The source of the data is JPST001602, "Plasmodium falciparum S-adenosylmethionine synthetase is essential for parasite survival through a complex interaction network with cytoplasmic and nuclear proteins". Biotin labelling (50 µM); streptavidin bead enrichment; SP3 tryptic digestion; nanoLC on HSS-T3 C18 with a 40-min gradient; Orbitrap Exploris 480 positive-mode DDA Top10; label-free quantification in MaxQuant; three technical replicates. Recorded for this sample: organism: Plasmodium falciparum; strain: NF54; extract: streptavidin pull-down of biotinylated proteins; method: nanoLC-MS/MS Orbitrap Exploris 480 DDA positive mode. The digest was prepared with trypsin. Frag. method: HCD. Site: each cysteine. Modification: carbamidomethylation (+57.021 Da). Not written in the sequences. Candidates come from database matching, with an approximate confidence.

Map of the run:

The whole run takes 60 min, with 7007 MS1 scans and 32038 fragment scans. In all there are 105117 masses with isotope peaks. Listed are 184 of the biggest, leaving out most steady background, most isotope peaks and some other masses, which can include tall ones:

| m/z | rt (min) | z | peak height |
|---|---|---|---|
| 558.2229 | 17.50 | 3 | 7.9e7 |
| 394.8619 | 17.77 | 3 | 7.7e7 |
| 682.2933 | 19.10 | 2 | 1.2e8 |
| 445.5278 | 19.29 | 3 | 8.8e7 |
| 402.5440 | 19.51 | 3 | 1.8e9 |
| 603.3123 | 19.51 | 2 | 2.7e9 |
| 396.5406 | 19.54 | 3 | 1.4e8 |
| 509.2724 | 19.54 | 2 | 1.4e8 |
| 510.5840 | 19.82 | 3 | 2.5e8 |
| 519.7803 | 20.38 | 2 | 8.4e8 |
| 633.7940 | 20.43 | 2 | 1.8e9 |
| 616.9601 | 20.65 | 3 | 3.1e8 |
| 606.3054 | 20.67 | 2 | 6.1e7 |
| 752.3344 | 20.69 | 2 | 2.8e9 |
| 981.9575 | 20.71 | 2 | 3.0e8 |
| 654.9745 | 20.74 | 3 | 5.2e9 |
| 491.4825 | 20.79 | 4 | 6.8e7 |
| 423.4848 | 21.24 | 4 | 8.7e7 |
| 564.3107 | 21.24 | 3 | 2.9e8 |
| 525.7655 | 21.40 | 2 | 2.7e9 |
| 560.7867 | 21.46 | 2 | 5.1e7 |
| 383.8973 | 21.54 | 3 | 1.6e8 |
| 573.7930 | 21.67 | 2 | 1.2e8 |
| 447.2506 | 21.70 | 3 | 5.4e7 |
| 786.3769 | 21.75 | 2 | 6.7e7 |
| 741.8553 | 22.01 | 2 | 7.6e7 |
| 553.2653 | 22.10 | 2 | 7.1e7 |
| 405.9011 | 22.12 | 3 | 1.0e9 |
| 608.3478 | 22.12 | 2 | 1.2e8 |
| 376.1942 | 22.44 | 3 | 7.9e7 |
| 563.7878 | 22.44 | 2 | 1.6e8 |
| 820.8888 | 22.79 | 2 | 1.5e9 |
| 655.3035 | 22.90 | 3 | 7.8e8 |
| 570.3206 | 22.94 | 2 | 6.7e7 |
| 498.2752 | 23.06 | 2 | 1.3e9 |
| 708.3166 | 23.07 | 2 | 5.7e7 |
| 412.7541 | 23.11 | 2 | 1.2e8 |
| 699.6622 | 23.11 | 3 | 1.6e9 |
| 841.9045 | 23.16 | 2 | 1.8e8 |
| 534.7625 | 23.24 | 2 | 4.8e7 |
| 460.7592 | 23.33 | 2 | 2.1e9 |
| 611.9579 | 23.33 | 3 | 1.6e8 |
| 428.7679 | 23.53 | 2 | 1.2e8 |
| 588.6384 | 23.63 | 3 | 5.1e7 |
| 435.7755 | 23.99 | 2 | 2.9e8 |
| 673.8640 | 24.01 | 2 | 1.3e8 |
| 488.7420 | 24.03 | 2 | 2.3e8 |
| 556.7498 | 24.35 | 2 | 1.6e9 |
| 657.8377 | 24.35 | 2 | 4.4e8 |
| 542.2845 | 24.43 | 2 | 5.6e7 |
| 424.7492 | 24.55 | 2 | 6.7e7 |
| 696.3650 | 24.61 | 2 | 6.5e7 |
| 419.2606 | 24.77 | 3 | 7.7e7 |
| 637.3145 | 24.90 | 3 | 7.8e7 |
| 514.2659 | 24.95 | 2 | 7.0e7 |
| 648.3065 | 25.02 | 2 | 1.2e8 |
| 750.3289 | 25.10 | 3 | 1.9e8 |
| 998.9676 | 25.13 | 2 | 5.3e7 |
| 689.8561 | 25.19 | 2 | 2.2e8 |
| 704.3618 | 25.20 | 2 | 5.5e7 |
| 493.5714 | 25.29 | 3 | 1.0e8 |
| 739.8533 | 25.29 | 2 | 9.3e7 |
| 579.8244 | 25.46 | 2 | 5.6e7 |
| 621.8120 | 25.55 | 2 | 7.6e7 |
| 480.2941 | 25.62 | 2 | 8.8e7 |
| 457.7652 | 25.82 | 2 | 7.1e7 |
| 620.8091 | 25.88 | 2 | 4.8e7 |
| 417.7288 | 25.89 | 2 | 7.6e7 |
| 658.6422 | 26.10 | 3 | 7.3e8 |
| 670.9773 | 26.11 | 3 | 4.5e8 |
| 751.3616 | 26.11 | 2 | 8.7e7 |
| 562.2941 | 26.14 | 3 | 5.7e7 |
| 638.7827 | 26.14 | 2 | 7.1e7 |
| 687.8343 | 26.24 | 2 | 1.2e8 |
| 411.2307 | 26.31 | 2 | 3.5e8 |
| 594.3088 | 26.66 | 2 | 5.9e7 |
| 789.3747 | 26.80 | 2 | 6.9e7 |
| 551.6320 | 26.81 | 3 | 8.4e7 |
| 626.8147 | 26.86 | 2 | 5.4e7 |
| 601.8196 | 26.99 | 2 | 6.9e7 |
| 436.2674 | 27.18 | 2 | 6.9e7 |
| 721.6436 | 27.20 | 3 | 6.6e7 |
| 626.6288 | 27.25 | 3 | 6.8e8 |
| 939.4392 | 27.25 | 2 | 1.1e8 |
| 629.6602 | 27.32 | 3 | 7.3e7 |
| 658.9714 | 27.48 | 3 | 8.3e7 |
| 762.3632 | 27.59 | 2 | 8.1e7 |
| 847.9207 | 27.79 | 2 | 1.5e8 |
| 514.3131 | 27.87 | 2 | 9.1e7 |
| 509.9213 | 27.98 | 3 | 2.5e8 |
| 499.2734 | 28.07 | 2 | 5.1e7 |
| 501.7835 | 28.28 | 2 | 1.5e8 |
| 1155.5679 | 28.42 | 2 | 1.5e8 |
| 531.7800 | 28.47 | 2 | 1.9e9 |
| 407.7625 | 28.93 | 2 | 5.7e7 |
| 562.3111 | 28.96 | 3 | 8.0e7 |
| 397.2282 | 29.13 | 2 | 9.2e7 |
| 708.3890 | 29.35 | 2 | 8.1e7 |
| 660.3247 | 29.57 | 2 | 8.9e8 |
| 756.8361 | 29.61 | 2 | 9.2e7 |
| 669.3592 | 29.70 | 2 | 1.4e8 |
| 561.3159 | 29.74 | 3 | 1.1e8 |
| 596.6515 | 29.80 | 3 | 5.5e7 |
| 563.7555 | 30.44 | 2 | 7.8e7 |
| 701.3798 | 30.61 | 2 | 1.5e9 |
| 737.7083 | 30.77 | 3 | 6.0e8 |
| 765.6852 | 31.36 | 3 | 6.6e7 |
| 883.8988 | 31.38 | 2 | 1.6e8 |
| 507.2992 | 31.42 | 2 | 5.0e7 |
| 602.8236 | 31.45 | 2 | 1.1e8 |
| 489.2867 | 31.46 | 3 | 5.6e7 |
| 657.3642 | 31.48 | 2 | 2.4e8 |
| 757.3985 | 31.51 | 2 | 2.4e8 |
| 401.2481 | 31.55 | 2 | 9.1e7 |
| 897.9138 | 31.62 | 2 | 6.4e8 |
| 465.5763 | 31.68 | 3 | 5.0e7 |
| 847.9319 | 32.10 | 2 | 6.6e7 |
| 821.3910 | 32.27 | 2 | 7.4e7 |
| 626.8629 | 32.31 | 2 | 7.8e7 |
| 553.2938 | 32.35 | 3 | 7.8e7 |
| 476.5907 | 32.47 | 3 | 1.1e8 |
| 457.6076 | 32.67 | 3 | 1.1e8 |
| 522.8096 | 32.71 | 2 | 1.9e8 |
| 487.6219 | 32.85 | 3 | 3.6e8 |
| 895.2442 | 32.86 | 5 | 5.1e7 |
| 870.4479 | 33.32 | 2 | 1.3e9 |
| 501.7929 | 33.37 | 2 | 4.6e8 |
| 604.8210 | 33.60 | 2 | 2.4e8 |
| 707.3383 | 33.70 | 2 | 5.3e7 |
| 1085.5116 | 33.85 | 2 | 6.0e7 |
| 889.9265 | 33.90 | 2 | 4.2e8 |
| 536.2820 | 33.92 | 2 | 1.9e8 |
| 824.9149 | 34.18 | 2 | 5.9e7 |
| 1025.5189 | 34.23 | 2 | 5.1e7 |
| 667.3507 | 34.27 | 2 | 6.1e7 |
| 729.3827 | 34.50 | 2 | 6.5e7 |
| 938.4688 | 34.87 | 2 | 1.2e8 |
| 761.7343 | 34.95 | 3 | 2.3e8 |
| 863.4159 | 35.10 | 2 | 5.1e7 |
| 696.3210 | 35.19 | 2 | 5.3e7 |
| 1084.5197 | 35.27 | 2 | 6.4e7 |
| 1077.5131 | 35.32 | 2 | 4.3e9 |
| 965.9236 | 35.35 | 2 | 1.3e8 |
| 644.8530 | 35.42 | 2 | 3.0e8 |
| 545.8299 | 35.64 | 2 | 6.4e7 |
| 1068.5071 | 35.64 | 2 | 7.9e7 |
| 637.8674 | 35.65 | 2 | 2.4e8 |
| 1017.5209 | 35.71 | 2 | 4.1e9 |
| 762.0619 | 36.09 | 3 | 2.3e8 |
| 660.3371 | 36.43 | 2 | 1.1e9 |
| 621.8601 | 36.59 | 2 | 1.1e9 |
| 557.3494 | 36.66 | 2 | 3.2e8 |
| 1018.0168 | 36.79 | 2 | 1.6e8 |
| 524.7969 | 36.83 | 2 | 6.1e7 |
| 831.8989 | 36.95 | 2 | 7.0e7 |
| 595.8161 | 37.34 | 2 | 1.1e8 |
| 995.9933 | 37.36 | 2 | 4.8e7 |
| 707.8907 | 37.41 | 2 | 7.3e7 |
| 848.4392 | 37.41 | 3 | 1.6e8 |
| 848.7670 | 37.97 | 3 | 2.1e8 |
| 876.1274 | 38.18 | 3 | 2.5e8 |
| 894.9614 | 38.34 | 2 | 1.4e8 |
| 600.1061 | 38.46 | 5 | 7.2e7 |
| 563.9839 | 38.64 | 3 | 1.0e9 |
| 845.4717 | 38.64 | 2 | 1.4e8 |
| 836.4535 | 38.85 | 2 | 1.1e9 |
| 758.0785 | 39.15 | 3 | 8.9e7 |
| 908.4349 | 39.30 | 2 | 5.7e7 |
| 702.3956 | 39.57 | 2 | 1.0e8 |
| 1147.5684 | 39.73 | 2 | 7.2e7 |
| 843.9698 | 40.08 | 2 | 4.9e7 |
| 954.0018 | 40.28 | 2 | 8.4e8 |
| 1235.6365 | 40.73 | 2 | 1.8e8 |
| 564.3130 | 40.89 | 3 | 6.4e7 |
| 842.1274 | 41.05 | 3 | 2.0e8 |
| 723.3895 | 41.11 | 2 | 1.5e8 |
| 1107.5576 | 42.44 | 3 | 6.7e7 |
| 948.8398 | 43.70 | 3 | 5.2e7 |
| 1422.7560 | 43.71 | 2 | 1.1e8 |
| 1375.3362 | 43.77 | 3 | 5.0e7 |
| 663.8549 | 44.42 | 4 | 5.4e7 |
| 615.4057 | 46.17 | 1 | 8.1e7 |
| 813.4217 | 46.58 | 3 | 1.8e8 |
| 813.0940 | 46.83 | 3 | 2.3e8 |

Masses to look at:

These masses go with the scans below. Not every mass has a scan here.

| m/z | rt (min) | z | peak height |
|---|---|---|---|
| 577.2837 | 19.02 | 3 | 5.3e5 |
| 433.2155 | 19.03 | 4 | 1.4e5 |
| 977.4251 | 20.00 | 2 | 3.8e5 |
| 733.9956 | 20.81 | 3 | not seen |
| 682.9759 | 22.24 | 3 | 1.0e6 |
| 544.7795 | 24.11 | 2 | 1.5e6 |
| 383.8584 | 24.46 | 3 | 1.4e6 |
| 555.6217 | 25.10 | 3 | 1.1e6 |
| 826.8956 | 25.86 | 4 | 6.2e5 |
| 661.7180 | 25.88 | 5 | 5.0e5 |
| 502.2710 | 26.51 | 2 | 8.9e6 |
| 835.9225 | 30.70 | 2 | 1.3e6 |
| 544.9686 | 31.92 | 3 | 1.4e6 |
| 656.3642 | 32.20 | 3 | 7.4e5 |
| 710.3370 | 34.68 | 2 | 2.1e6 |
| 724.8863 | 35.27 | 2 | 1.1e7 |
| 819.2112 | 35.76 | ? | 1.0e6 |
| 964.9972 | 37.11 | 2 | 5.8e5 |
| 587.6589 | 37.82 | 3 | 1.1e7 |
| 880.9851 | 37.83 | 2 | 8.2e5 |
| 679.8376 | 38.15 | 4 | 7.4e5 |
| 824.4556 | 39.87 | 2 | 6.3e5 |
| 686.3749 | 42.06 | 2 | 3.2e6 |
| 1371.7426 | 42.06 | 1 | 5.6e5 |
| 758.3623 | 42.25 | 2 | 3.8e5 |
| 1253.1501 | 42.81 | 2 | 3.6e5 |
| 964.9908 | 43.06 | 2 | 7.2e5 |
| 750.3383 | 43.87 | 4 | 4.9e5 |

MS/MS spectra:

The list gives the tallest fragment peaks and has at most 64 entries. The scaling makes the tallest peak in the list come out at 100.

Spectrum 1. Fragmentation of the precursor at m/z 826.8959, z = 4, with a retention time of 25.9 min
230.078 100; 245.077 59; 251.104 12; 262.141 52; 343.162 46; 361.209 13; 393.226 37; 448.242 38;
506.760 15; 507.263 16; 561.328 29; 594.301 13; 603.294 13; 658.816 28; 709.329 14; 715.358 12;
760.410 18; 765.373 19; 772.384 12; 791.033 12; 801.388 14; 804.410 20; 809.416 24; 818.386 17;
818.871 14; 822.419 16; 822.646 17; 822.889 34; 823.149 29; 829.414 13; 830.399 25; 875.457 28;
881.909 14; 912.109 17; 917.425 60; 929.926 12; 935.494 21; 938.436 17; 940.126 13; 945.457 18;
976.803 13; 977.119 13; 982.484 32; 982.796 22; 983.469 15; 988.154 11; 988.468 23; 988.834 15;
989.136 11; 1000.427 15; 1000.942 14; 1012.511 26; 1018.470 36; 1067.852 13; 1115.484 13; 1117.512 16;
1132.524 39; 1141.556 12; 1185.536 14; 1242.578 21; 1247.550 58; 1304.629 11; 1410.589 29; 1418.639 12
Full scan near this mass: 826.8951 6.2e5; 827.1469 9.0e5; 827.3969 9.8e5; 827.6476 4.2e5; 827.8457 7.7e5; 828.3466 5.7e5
Assignments:
- 230.08: b(2)+
- 262.14: y(2)+
- 343.16: b(3)+
- 361.21: y(3)+
- 448.24: y(4)+
- 506.76: y(9)++
- 507.26: y(9)++ isotope
- 561.33: y(5)+
- 594.30: b(10)++
- 658.82: b(11)++
- 709.33: b(6)+
- 715.36: b(12)++
- 772.38: b(13)++
- 804.41: y(7)+
- 822.42: b(7)+
- 822.65: prec-NH3++++
- 829.41: b(14)++
- 875.46: y(8)+
- 929.93: y(16)-NH3++
- 935.49: b(8)+
- 938.44: y(16)++
- 945.46: y(24)+++
- 988.15: y(25)+++
- 1012.51: y(9)+
- 1141.56: y(10)+
- 1185.54: y(20)++
- 1242.58: b(21)-NH3++
- 1304.63: y(11)+
- 1418.64: y(12)+
Proposed sequence: NDIQTHIIHDELNNTQNYEHAQDISVDK [99%]
Probable co-eluting peptide: DEYDNTSYEDYIK (2+), giving b(2)+ 245.08, y(6)+ 830.40, y(7)+ 917.43, y(9)+ 1132.52, y(10)+ 1247.55

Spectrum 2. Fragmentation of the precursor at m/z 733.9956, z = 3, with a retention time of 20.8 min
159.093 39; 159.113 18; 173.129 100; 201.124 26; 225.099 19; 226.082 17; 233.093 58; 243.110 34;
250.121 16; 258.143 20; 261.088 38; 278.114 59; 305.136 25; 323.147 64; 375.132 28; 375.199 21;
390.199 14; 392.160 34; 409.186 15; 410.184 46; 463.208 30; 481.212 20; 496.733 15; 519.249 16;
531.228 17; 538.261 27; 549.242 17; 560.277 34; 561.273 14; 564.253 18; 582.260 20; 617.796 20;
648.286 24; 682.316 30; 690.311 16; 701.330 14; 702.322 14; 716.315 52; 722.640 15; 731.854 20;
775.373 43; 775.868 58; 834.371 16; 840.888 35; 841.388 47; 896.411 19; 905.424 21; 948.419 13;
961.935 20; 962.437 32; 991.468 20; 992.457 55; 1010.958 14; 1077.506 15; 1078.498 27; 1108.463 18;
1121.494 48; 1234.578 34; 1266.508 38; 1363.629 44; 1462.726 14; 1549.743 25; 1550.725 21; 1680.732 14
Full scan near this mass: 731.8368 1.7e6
Assignments:
- 243.11: NQ internal
- 250.12: a(2)+
- 258.14: y(2)-H2O+
- 261.09: b(2)-NH3+
- 278.11: b(2)+
- 375.13: b(3)-NH3+
- 390.20: y(3)+
- 392.16: b(3)+
- 496.73: y(8)++
- 519.25: y(4)+
- 617.80: y(10)++
- 648.29: y(5)+
- 682.32: y(11)++
- 731.85: y(12)++
- 775.37: y(13)++
- 775.87: y(13)++ isotope
- 840.89: y(14)++
- 841.39: b(14)++
- 896.41: y(15)-NH3++
- 905.42: y(7)+
- 961.94: y(16)++
- 962.44: y(16)++ isotope
- 992.46: y(8)+
- 1121.49: y(9)+
- 1234.58: y(10)+
- 1363.63: y(11)+
- 1549.74: y(13)+
Proposed sequence: YNNQMSVELESEKEENEK [99%]

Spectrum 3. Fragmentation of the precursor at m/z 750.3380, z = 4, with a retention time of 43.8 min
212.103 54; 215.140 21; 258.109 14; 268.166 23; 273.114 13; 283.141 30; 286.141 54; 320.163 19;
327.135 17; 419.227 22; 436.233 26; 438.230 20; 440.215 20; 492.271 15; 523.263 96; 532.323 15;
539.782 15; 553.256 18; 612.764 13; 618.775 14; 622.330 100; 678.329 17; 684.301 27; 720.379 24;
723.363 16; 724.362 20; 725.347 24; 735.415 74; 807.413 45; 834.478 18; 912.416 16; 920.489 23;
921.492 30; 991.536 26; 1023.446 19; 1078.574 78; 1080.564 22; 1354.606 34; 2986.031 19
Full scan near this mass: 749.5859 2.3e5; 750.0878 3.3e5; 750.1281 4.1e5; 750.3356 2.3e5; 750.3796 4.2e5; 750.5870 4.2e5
Assignments: no ion series assigned
Proposed sequence: unassigned

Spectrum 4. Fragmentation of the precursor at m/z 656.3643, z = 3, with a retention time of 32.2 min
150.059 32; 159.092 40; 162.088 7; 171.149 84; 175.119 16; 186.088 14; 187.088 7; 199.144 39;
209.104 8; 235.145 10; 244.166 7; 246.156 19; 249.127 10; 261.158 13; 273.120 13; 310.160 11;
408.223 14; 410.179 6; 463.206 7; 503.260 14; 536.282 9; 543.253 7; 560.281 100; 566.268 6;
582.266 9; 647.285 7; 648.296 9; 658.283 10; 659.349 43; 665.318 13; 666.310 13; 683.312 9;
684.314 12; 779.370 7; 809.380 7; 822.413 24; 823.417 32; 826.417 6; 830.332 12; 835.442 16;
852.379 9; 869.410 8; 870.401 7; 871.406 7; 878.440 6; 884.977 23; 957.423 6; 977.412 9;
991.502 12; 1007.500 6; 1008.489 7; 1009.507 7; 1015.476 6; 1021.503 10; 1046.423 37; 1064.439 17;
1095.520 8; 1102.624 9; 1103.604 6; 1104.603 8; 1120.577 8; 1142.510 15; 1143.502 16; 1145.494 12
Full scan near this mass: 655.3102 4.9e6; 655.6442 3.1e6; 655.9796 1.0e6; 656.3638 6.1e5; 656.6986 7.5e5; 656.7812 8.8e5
Assignments:
- 171.15: a(2)+
- 199.14: b(2)+
- 261.16: y(2)+
- 408.22: y(3)+
- 536.28: y(4)+
- 826.42: y(14)-H2O++
- 835.44: y(14)++
- 884.98: y(15)++
- 991.50: y(8)+
- 1104.60: y(9)+
Proposed sequence: VVVSNINHIENVIQFNK [90%]
Probable co-eluting peptide: NAHSATTWSGQYVGGAEAR (3+), giving y(1)+ 175.12, b(2)+ 186.09, y(2)+ 246.16, b(4)+ 410.18, y(5)+ 503.26, y(6)+ 560.28, b(6)+ 582.27, y(7)+ 659.35, b(7)+ 683.31, y(8)+ 822.41

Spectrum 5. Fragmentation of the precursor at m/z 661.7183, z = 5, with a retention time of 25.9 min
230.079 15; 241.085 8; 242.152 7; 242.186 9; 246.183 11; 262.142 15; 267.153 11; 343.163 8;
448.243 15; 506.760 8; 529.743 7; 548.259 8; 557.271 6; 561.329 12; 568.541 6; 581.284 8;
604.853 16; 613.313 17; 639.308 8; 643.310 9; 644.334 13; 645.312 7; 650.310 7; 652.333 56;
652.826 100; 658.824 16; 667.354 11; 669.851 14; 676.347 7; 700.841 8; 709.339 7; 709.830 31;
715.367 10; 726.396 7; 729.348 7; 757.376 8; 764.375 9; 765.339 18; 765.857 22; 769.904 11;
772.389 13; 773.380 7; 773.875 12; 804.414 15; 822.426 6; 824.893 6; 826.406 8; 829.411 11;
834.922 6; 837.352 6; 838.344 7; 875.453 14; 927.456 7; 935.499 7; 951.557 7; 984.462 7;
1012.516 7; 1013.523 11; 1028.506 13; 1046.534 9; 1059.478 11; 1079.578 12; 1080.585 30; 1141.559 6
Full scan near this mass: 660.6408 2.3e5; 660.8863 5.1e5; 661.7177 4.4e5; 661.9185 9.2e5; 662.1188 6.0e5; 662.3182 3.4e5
Same neutral mass as scan 1, in a different charge state and at about the same time. The peaks in common include scan 1's y(2)+, y(4)+, y(5)+, y(7)+, y(8)+, y(9)+, y(9)++ and y(10)+.
Assignments:
- 230.08: b(2)+
- 262.14: y(2)+
- 343.16: b(3)+
- 448.24: y(4)+
- 506.76: y(9)++
- 561.33: y(5)+
- 650.31: b(11)-NH3++
- 652.83: y(11)++
- 658.82: b(11)++
- 676.35: y(6)+
- 700.84: y(12)-H2O++
- 709.34: b(6)+
- 709.83: y(12)++
- 715.37: b(12)++
- 765.34: y(13)-NH3++
- 772.39: b(13)++
- 773.88: y(13)++
- 804.41: y(7)+
- 822.43: b(7)+
- 829.41: b(14)++
- 875.45: y(8)+
- 935.50: b(8)+
- 1012.52: y(9)+
- 1059.48: y(18)++
- 1141.56: y(10)+
Proposed sequence: NDIQTHIIHDELNNTQNYEHAQDISVDK [99%]

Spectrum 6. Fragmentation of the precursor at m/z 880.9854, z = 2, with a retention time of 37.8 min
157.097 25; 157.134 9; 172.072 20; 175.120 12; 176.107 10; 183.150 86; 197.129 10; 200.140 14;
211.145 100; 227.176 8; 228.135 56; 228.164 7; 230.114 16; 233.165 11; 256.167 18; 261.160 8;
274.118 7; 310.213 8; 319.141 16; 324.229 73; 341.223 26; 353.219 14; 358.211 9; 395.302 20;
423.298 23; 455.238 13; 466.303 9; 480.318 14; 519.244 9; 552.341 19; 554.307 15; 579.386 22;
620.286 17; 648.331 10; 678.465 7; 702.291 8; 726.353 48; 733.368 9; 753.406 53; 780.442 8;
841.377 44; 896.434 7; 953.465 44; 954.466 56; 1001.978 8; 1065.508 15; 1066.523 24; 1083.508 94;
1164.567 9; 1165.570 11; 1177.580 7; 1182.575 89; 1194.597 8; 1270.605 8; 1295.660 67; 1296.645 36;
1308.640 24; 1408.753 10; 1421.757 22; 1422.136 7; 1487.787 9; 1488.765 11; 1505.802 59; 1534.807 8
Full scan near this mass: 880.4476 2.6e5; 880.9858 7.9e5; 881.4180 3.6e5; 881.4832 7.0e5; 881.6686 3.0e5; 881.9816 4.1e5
Assignments:
- 157.10: b(2)+
- 172.07: NG internal
- 183.15: PI-CO internal
- 197.13: VP internal
- 211.15: PI internal
- 227.18: IL internal
- 256.17: b(3)+
- 310.21: VPI internal
- 324.23: PIL internal
- 353.22: b(4)+
- 423.30: VPIL internal
- 455.24: y(4)+
- 466.30: b(5)+
- 552.34: PILVE internal
- 554.31: y(5)+
- 579.39: b(6)+
- 648.33: y(12)++
- 678.47: b(7)+
- 726.35: y(7)+
- 753.41: y(14)++
- 841.38: y(8)+
- 954.47: y(9)+
- 1065.51: y(10)-H2O+
- 1083.51: y(10)+
- 1164.57: y(11)-H2O+
- 1165.57: y(11)-H2O+ isotope
- 1182.58: y(11)+
- 1295.66: y(12)+
- 1408.75: y(13)+
- 1487.79: y(14)-H2O+
- 1488.77: y(14)-NH3+
- 1505.80: y(14)+
Proposed sequence: GVVPILVELDGDVNGHK [99%]

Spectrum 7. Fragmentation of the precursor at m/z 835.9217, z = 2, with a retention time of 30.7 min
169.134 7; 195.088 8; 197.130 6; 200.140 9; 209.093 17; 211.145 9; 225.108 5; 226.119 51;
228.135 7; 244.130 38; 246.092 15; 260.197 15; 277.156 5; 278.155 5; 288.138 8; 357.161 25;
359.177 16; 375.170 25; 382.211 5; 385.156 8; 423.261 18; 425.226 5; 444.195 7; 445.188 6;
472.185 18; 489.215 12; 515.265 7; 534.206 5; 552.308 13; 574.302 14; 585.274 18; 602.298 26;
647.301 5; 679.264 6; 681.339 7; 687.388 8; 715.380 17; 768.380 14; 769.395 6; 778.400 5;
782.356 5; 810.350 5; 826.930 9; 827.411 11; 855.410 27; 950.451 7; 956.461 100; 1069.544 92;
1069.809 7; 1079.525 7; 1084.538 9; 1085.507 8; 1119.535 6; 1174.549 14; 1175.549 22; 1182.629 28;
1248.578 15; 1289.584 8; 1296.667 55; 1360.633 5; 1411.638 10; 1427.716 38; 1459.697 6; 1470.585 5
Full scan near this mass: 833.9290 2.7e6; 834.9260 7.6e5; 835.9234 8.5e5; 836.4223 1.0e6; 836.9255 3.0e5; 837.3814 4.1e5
Assignments:
- 200.14: NL-CO internal
- 226.12: b(2)-H2O+
- 228.14: NL internal
- 244.13: b(2)+
- 246.09: MN internal
- 260.20: y(2)+
- 277.16: YL internal
- 357.16: b(3)-H2O+
- 359.18: MNL internal
- 375.17: b(3)+
- 423.26: y(3)+
- 472.19: b(4)-NH3+
- 489.22: b(4)+
- 552.31: y(4)+
- 574.30: a(5)+
- 585.27: b(5)-NH3+
- 602.30: b(5)+
- 681.34: y(5)+
- 687.39: a(6)+
- 715.38: b(6)+
- 768.38: y(6)+
- 769.40: y(13)-H2O++
- 778.40: y(13)++
- 827.41: prec-NH3++
- 855.41: y(7)+
- 956.46: y(8)+
- 1069.54: y(9)+
- 1119.54: b(10)+
- 1182.63: y(10)+
- 1248.58: b(11)+
- 1296.67: y(11)+
- 1411.64: b(12)+
- 1427.72: y(12)+
Proposed sequence: DKMNLITSSEEYLK [99%]

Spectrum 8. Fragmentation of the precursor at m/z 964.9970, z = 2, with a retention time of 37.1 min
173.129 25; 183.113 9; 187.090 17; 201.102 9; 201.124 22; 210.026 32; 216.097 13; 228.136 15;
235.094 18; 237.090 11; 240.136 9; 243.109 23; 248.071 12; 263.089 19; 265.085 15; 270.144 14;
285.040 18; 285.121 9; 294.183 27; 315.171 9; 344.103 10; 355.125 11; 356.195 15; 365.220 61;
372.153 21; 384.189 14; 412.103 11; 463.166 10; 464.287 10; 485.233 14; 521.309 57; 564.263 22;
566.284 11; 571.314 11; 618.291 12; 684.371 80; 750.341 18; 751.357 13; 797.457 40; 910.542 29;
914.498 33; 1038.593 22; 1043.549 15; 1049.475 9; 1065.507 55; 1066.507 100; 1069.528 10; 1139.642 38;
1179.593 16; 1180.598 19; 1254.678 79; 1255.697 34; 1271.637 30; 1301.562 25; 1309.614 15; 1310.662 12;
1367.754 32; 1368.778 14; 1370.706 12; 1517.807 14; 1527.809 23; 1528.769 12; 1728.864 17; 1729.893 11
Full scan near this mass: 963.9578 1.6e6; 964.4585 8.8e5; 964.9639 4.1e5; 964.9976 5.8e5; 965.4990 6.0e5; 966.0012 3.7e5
Assignments:
- 173.13: a(2)+
- 183.11: b(2)-H2O+
- 201.12: b(2)+
- 216.10: TGG internal
- 228.14: GVA internal
- 240.14: b(3)-H2O+
- 248.07: SC internal
- 294.18: y(2)+
- 315.17: b(4)+
- 365.22: y(3)+
- 384.19: b(5)-H2O+
- 464.29: y(4)+
- 521.31: y(5)+
- 684.37: y(6)+
- 797.46: y(7)+
- 910.54: y(8)+
- 1038.59: y(9)+
- 1139.64: y(10)+
- 1254.68: y(11)+
- 1367.75: y(12)+
- 1527.81: y(13)+
- 1728.86: y(16)+
Proposed sequence: VTGGSCLDTQLIYGVAFK [99%]

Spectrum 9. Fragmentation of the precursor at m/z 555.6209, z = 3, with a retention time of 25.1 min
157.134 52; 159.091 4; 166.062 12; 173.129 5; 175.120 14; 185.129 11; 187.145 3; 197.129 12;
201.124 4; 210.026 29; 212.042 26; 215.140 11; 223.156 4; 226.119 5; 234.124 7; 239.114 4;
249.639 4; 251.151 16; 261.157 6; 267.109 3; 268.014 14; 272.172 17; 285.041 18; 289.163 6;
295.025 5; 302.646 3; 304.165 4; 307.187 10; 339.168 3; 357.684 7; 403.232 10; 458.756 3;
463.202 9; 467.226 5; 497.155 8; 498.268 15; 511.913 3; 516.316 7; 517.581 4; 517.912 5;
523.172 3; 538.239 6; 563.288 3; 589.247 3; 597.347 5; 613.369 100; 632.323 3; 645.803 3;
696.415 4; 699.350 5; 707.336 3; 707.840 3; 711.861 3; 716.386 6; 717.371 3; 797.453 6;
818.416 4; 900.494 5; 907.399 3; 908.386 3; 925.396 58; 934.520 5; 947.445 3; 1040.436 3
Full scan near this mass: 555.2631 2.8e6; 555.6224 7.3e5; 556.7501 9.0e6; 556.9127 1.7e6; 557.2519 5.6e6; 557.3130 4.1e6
Assignments:
- 175.12: y(1)+
- 215.14: a(2)+
- 249.64: y(4)++
- 272.17: y(2)+
- 339.17: b(3)-H2O+
- 458.76: y(8)-H2O++
- 498.27: y(4)+
- 696.42: y(6)+
- 711.86: y(12)++
- 797.45: y(7)+
- 934.52: y(8)+
Proposed sequence: ELNCTIHTVVPEPR [90%]

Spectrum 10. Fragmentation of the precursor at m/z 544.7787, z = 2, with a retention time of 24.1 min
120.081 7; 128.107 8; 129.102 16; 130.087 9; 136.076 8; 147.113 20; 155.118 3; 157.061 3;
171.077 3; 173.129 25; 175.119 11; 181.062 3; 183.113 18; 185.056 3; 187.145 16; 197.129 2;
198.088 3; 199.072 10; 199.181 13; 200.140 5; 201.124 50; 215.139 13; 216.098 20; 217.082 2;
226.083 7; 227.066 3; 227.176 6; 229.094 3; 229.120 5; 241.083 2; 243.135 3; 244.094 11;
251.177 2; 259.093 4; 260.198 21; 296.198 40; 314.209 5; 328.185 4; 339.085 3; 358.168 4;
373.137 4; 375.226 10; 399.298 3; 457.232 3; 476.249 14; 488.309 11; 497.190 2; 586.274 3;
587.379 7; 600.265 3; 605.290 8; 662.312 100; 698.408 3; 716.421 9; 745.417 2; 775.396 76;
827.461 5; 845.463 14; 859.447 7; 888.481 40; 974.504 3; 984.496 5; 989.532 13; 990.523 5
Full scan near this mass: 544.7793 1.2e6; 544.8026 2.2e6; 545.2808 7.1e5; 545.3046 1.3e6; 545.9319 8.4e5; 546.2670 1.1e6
Assignments:
- 129.10: y(1)-H2O+
- 130.09: y(1)-NH3+
- 147.11: y(1)+
- 216.10: a(2)+
- 226.08: b(2)-H2O+
- 227.07: b(2)-NH3+
- 244.09: b(2)+
- 260.20: y(2)+
- 328.19: VID internal
- 373.14: b(3)+
- 375.23: y(3)+
- 457.23: EVID internal
- 488.31: y(4)+
- 587.38: y(5)+
- 698.41: y(6)-H2O+
- 716.42: y(6)+
- 827.46: y(7)-H2O+
- 845.46: y(7)+
- 974.50: y(8)+
Proposed sequence: NEEEVIDIK [99%]
Probable co-eluting peptide: VTILGETAER (2+), giving y(1)+ 175.12, b(2)+ 201.12, b(3)+ 314.21, y(4)+ 476.25, y(5)+ 605.29, y(6)+ 662.31, y(7)+ 775.40, y(8)+ 888.48, y(9)+ 989.53

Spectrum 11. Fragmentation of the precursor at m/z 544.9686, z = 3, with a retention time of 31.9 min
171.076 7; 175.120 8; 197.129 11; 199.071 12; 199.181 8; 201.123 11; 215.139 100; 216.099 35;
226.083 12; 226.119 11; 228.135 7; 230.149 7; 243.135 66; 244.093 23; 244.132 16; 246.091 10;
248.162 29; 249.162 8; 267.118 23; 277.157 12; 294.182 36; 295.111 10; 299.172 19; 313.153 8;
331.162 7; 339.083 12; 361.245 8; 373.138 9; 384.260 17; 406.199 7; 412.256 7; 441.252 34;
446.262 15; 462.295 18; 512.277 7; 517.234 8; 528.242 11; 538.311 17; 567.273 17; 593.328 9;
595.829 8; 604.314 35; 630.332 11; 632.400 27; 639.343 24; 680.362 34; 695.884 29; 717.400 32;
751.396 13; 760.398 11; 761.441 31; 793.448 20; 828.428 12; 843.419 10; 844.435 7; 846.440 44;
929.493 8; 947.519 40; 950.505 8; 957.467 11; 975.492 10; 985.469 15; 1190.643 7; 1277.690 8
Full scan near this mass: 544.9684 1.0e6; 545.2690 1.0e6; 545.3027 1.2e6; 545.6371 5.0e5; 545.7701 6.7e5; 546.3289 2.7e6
Assignments:
- 201.12: IS internal
- 215.14: a(2)+
- 230.15: y(2)-H2O+
- 243.14: b(2)+
- 244.13: DK internal
- 248.16: y(2)+
- 313.15: SDK-H2O internal
- 331.16: SDK internal
- 361.25: y(3)+
- 462.30: y(4)+
- 538.31: y(9)++
- 595.83: y(10)++
- 630.33: y(11)-H2O++
- 632.40: y(6)+
- 639.34: y(11)++
- 695.88: y(12)++
- 751.40: y(13)-H2O++
- 760.40: y(13)++
- 761.44: y(7)+
- 947.52: y(8)+
- 1190.64: y(10)+
- 1277.69: y(11)+
Proposed sequence: LEISDKWEGITLTK [99%]
Probable co-eluting peptide: NEELYFFK (2+), giving b(2)+ 244.09, y(2)+ 294.18, b(3)+ 373.14, y(3)+ 441.25, y(4)+ 604.31, y(5)+ 717.40, y(6)+ 846.44

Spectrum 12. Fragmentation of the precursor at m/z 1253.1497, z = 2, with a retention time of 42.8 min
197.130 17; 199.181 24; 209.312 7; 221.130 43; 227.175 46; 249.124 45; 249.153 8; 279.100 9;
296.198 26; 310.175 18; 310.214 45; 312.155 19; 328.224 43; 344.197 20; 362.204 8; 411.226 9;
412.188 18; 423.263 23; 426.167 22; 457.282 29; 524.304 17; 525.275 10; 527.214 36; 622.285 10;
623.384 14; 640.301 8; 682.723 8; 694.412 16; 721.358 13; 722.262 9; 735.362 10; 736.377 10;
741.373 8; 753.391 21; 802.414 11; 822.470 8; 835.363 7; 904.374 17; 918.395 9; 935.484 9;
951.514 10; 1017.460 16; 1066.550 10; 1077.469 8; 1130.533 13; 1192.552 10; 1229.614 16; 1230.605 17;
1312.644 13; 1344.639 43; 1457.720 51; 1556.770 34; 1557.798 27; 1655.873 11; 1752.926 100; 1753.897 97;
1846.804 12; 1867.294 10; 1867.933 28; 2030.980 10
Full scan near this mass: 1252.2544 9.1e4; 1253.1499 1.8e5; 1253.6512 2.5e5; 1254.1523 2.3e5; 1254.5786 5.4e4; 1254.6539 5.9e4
Assignments:
- 197.13: PV internal
- 199.18: a(2)+
- 221.13: TF-CO internal
- 227.18: b(2)+
- 249.12: TF internal
- 279.10: YD internal
- 296.20: PVV internal
- 310.18: y(2)+
- 310.21: b(3)-H2O+
- 312.16: DPV internal
- 328.22: b(3)+
- 411.23: DPVV internal
- 412.19: TFY internal
- 423.26: y(3)+
- 426.17: FYD internal
- 457.28: b(4)-H2O+
- 525.28: LTFY internal
- 527.21: TFYD internal
- 623.38: y(5)+
- 694.41: y(6)+
- 735.36: b(6)-H2O+
- 753.39: b(6)+
- 822.47: y(7)+
- 951.51: y(8)+
- 1066.55: y(9)+
- 1229.61: y(10)+
- 1344.64: y(11)+
- 1457.72: y(12)+
- 1556.77: y(13)+
- 1655.87: y(14)+
- 1752.93: y(15)+
- 1867.93: y(16)+
- 2030.98: y(17)+
Proposed sequence: ILTFYDPVVIDYDEQATVIYK [99%]

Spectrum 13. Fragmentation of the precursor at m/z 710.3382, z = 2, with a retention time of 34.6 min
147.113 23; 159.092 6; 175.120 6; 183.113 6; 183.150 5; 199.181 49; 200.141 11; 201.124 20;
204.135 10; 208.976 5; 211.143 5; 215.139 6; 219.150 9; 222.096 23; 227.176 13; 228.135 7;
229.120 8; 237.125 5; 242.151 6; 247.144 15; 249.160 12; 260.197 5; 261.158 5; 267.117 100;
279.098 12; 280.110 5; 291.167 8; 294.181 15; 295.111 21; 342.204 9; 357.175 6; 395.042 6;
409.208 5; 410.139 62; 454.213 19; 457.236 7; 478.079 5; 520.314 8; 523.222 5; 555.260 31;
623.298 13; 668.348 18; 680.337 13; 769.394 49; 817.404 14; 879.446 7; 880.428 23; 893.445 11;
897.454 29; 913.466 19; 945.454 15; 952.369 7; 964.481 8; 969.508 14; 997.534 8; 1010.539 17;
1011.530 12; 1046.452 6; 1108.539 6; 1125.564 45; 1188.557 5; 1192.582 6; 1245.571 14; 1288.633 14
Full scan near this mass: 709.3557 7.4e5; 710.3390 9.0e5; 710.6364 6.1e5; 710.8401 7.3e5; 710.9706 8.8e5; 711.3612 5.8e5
Assignments:
- 147.11: y(1)+
- 201.12: DL-CO internal
- 215.14: TL internal
- 229.12: DL internal
- 242.15: LQ internal
- 267.12: a(2)+
- 279.10: YD internal
- 294.18: y(2)+
- 295.11: b(2)+
- 357.18: DLQ internal
- 410.14: b(3)+
- 454.21: y(3)+
- 523.22: b(4)+
- 555.26: y(4)+
- 668.35: y(5)+
- 769.39: y(6)+
- 879.45: y(7)-H2O+
- 880.43: y(7)-NH3+
- 897.45: y(7)+
- 1010.54: y(8)+
- 1108.54: y(9)-NH3+
- 1125.56: y(9)+
- 1288.63: y(10)+
Proposed sequence: MYDLQTLTCFK [99%]

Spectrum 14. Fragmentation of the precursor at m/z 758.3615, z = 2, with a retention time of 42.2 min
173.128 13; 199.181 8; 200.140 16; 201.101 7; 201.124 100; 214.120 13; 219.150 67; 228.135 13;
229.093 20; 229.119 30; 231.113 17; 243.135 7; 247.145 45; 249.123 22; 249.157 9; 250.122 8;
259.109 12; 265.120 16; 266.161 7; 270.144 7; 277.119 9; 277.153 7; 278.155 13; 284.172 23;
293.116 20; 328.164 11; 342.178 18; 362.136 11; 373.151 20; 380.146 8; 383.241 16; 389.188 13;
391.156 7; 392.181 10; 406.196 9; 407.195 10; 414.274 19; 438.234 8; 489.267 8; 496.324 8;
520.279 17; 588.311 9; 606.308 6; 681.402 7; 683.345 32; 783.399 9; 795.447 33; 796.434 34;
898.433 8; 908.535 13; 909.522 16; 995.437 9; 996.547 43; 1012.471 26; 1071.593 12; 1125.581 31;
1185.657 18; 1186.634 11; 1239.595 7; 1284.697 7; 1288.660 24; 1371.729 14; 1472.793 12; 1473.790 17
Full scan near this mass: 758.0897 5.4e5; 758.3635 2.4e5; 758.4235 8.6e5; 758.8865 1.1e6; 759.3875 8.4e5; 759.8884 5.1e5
Assignments:
- 249.12: a(2)+
- 259.11: b(2)-H2O+
- 277.12: b(2)+
- 373.15: b(3)-H2O+
- 391.16: b(3)+
- 489.27: y(4)+
- 783.40: y(6)+
- 898.43: y(7)+
- 995.44: y(8)-NH3+
- 1012.47: y(8)+
- 1239.60: y(10)+
Proposed sequence: EFNINDFFNLDK [90%]
Probable co-eluting peptide: VFVNNLLTSVNYINNAIVHK (3+), giving b(2)+ 247.15, y(2)+ 284.17, y(3)+ 383.24, y(4)+ 496.32, y(6)+ 681.40, y(7)+ 795.45, y(8)+ 908.54, y(9)+ 1071.59, y(11)+ 1284.70, y(12)+ 1371.73

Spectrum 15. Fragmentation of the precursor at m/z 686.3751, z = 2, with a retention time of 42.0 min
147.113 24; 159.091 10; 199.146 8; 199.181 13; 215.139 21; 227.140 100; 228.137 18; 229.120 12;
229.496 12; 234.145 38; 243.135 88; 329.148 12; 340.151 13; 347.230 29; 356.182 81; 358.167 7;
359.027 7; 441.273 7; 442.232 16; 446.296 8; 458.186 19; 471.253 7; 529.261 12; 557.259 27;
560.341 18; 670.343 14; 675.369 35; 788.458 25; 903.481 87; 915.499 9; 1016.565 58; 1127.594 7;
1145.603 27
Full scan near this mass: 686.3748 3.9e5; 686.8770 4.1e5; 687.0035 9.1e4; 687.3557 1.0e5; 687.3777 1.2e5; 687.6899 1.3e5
Assignments:
- 147.11: y(1)+
- 199.15: a(2)+
- 215.14: LE-CO internal
- 227.14: b(2)+
- 229.12: ID internal
- 234.15: y(2)+
- 243.14: LE internal
- 329.15: DNV internal
- 347.23: y(3)+
- 356.18: b(3)+
- 442.23: IDNV internal
- 446.30: y(4)+
- 458.19: DIDN internal
- 560.34: y(5)+
- 675.37: y(6)+
- 788.46: y(7)+
- 903.48: y(8)+
- 1016.57: y(9)+
- 1127.59: y(10)-H2O+
- 1145.60: y(10)+
Proposed sequence: [Acetyl]-ALEIDIDNVISK [99%]

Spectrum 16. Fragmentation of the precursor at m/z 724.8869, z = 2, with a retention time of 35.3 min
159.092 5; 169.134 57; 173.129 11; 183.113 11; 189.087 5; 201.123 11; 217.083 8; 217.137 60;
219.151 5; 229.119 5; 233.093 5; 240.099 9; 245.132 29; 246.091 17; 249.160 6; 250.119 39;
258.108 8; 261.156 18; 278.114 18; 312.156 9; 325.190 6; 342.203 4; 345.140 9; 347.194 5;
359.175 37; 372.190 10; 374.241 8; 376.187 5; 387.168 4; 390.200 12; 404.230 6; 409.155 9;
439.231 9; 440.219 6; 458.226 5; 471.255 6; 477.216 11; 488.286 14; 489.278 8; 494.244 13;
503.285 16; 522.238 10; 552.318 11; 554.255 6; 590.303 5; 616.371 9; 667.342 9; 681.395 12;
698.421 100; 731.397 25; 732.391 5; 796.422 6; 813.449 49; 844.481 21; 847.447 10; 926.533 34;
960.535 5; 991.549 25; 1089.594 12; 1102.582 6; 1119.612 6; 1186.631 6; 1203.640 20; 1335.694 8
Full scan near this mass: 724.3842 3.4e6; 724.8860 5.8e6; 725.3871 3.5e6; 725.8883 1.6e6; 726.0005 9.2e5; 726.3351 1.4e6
Assignments:
- 173.13: a(2)+
- 183.11: b(2)-H2O+
- 201.12: b(2)+
- 261.16: y(2)+
- 312.16: b(3)-H2O+
- 342.20: IDI internal
- 345.14: SEQ internal
- 372.19: y(3)-H2O+
- 376.19: FID internal
- 390.20: y(3)+
- 440.22: b(4)-H2O+
- 458.23: b(4)+
- 503.29: y(4)+
- 616.37: y(5)+
- 731.40: y(6)+
- 844.48: y(7)+
- 991.55: y(8)+
- 1102.58: y(9)-NH3+
- 1119.61: y(9)+
- 1335.69: y(11)+
Proposed sequence: LSEQFIDIIENK [99%]

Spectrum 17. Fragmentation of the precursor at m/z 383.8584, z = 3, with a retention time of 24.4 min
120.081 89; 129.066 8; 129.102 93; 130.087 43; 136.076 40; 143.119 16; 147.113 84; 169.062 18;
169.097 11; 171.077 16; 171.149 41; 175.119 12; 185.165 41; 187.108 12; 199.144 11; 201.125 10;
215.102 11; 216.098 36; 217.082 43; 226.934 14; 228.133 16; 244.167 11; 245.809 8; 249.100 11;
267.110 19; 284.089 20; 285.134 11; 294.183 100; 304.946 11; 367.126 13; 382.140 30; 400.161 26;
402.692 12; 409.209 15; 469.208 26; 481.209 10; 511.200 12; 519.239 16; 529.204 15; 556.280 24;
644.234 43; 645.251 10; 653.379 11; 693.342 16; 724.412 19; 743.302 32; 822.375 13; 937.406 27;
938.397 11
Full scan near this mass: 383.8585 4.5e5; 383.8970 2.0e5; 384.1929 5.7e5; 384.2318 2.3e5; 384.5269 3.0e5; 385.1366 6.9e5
Assignments:
- 120.08: F immonium
- 129.10: y(1)-H2O+
- 130.09: y(1)-NH3+
- 147.11: y(1)+
- 185.17: a(2)+
- 294.18: y(2)+
- 382.14: DEH internal
- 400.16: HFD internal
- 402.69: y(6)-H2O++
- 409.21: y(3)+
- 469.21: y(7)++
- 481.21: VDEH internal
- 529.20: DEHF internal
- 556.28: y(4)+
- 693.34: y(5)+
- 822.38: y(6)+
- 937.41: y(7)+
Proposed sequence: IVDEHFDFK [99%]

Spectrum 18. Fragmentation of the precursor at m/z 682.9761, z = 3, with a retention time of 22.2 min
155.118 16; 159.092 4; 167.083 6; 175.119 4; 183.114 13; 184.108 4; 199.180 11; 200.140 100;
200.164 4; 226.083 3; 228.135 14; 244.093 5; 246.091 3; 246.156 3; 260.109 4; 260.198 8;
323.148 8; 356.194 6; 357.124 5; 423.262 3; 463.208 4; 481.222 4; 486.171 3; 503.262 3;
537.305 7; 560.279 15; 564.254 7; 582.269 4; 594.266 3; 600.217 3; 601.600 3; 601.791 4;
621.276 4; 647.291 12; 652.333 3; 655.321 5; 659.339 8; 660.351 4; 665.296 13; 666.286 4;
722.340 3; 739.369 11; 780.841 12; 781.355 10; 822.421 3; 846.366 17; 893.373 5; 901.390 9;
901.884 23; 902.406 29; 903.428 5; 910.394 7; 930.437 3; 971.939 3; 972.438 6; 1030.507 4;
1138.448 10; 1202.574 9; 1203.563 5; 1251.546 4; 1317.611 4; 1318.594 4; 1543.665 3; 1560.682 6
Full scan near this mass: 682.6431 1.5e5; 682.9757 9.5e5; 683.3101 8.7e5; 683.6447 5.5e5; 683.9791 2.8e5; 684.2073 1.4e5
Assignments:
- 200.14: a(2)+
- 226.08: NE-H2O internal
- 228.14: b(2)+
- 244.09: NE internal
- 246.09: MN internal
- 260.11: QM internal
- 260.20: y(2)+
- 356.19: b(3)+
- 423.26: y(3)+
- 537.31: y(4)+
- 601.79: y(10)++
- 652.33: y(5)+
- 722.34: y(6)-NH3+
- 739.37: y(6)+
- 780.84: y(13)++
- 846.37: y(14)++
- 901.39: y(15)-H2O++
- 901.88: y(15)-NH3++
- 910.39: y(15)++
- 1202.57: y(10)+
- 1317.61: y(11)+
- 1543.67: y(13)-NH3+
- 1560.68: y(13)+
Proposed sequence: NIQMNEDGDKYSDNYIK [99%]

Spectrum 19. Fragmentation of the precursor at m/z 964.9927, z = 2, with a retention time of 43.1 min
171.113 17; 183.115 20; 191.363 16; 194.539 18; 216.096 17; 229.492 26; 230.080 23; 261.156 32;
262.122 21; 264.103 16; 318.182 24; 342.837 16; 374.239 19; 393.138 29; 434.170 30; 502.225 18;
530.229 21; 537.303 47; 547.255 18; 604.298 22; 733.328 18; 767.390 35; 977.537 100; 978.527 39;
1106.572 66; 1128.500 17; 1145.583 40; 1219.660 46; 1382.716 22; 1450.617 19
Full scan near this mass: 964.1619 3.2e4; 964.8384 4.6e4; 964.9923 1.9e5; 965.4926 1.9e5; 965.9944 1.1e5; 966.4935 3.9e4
Assignments:
- 171.11: b(2)+
- 261.16: y(2)+
- 318.18: b(3)+
- 374.24: y(3)+
- 393.14: NDY internal
- 434.17: GFND internal
- 530.23: b(5)-NH3+
- 537.30: y(4)+
- 547.26: b(5)+
- 604.30: PLTEY internal
- 767.39: y(6)+
- 977.54: y(8)+
- 1106.57: y(9)+
- 1219.66: y(10)+
- 1382.72: y(11)+
Proposed sequence: LGFNDYIEPLTEYLNK [99%]

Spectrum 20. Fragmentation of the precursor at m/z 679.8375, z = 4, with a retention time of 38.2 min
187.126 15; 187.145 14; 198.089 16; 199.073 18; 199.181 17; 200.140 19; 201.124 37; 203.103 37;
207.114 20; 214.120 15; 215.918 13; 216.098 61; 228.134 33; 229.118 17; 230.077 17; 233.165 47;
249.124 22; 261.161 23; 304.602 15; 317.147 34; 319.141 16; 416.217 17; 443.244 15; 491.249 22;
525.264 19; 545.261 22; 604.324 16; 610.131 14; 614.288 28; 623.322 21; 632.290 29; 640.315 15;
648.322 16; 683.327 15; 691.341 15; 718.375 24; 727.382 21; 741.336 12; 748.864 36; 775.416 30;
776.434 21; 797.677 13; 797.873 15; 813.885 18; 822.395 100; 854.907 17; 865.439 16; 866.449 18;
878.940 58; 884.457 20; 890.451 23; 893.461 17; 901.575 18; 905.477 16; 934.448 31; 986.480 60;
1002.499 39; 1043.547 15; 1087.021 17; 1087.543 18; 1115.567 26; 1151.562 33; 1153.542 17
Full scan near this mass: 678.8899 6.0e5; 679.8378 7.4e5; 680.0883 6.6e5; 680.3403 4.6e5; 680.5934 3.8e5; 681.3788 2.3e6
Assignments:
- 198.09: TN-H2O internal
- 200.14: NI-CO internal
- 201.12: SI internal
- 203.10: b(2)+
- 214.12: NV internal
- 216.10: TN internal
- 228.13: NI internal
- 229.12: VE internal
- 233.17: IF-CO internal
- 261.16: IF internal
- 317.15: b(3)+
- 416.22: b(4)+
- 491.25: y(4)+
- 545.26: b(5)+
- 604.32: y(5)+
- 614.29: b(6)-H2O+
- 632.29: b(6)+
- 691.34: y(11)++
- 718.38: y(6)+
- 748.86: y(12)++
- 813.89: y(13)-NH3++
- 822.40: y(13)++
- 865.44: y(7)+
- 878.94: y(14)++
- 934.45: y(15)-NH3++
- 986.48: y(16)++
- 1002.50: y(8)+
- 1115.57: y(9)+
Proposed sequence: TTNVESISQIFDEHLHFNITQDK [99%]

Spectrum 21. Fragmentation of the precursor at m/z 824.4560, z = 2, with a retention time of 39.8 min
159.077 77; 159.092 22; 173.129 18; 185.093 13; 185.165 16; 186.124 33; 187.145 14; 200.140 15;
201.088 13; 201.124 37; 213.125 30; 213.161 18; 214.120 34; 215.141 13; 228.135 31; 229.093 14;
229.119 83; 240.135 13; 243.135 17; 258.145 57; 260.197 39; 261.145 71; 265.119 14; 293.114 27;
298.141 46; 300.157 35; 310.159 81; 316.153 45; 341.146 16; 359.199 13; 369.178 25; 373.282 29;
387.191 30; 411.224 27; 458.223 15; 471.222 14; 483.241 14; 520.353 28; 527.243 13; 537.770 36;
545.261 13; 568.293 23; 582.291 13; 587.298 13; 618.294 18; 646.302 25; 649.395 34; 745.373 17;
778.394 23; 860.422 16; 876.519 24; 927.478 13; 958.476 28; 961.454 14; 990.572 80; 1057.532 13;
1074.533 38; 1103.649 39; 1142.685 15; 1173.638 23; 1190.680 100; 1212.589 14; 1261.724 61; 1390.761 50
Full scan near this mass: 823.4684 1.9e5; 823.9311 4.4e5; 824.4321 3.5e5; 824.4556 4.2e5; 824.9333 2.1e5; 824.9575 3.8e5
Assignments:
- 159.08: b(2)+
- 240.14: b(3)-H2O+
- 258.15: b(3)+
- 260.20: y(2)+
- 300.16: AVE internal
- 369.18: b(4)-H2O+
- 373.28: y(3)+
- 387.19: b(4)+
- 458.22: b(5)+
- 471.22: NNIE internal
- 520.35: y(4)+
- 527.24: b(6)-H2O+
- 545.26: b(6)+
- 649.40: y(5)+
- 876.52: y(7)+
- 990.57: y(8)+
- 1103.65: y(9)+
- 1173.64: y(10)-NH3+
- 1190.68: y(10)+
- 1261.72: y(11)+
- 1390.76: y(12)+
Proposed sequence: SAVEASINNIEFILK [99%]

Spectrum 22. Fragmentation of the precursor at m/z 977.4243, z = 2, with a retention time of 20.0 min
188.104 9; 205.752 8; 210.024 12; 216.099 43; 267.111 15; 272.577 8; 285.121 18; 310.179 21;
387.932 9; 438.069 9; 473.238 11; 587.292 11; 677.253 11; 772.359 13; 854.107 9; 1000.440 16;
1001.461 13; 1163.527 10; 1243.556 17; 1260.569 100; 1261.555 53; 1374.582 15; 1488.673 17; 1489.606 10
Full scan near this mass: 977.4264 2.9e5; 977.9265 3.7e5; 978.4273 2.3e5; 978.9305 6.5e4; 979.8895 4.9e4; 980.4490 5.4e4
Assignments:
- 188.10: a(2)+
- 216.10: b(2)+
- 285.12: b(3)-H2O+
- 310.18: y(2)+
- 473.24: y(3)+
- 587.29: y(4)+
- 677.25: b(6)-NH3+
- 772.36: y(6)+
- 1000.44: y(8)+
- 1163.53: y(9)+
- 1243.56: y(10)-NH3+
- 1260.57: y(10)+
- 1374.58: y(11)+
- 1488.67: y(12)+
Proposed sequence: NTSYNNPYNNNANYYK [99%]

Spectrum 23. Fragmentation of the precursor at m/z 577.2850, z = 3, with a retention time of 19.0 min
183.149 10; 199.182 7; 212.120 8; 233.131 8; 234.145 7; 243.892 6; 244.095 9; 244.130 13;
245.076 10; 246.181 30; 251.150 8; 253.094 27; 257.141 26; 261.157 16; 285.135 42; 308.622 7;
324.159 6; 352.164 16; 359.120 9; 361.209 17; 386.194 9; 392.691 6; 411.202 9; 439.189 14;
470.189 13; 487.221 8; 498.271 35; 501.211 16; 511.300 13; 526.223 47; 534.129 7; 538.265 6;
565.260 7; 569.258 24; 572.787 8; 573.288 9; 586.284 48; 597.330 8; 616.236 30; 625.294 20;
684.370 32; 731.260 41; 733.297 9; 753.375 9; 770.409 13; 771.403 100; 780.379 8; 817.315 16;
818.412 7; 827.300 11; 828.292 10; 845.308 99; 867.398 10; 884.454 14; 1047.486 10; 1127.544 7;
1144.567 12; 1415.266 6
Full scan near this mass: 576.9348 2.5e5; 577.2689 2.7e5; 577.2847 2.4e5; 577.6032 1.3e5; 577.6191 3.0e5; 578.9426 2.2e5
Assignments:
- 244.13: b(2)+
- 261.16: y(2)+
- 285.14: b(5)-NH3++
- 359.12: DEN internal
- 470.19: b(4)-NH3+
- 487.22: b(4)+
- 511.30: y(4)+
- 569.26: b(5)-NH3+
- 572.79: y(9)++
- 573.29: y(9)++ isotope
- 586.28: b(5)+
- 753.38: y(6)-NH3+
- 770.41: y(6)+
- 867.40: y(7)-NH3+
- 884.45: y(7)+
- 1047.49: y(8)+
- 1127.54: y(9)-NH3+
- 1144.57: y(9)+
Proposed sequence: KDENVPYNMQHLNK [99%]
Probable co-eluting peptide: HFTDDDNISSVHDVK (3+), giving y(2)+ 246.18, y(3)+ 361.21, y(4)+ 498.27, b(4)+ 501.21, b(5)+ 616.24, y(6)+ 684.37, y(7)+ 771.40, b(7)+ 845.31

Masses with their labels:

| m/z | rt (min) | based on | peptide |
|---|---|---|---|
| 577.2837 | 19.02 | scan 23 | KDENVPYNMQHLNK |
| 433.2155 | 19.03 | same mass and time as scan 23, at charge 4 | KDENVPYNMQHLNK |
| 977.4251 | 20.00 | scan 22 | NTSYNNPYNNNANYYK |
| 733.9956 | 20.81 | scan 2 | YNNQMSVELESEKEENEK |
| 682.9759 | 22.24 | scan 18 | NIQMNEDGDKYSDNYIK |
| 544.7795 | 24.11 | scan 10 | NEEEVIDIK |
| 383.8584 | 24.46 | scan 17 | IVDEHFDFK |
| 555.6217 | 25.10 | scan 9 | ELNCTIHTVVPEPR |
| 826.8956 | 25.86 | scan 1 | NDIQTHIIHDELNNTQNYEHAQDISVDK |
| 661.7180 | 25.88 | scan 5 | NDIQTHIIHDELNNTQNYEHAQDISVDK |
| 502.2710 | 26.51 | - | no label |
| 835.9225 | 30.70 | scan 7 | DKMNLITSSEEYLK |
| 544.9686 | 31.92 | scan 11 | LEISDKWEGITLTK |
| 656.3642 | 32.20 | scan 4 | VVVSNINHIENVIQFNK |
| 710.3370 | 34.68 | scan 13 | MYDLQTLTCFK |
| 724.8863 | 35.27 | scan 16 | LSEQFIDIIENK |
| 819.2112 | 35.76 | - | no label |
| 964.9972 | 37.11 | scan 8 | VTGGSCLDTQLIYGVAFK |
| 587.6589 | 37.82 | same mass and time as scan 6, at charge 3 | GVVPILVELDGDVNGHK |
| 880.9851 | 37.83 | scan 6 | GVVPILVELDGDVNGHK |
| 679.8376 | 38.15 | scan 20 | TTNVESISQIFDEHLHFNITQDK |
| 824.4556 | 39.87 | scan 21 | SAVEASINNIEFILK |
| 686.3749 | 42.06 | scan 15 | [Acetyl]-ALEIDIDNVISK |
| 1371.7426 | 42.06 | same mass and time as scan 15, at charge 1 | [Acetyl]-ALEIDIDNVISK |
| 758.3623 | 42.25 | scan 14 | EFNINDFFNLDK |
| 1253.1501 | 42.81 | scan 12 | ILTFYDPVVIDYDEQATVIYK |
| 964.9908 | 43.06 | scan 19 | LGFNDYIEPLTEYLNK |
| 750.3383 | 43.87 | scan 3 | no label |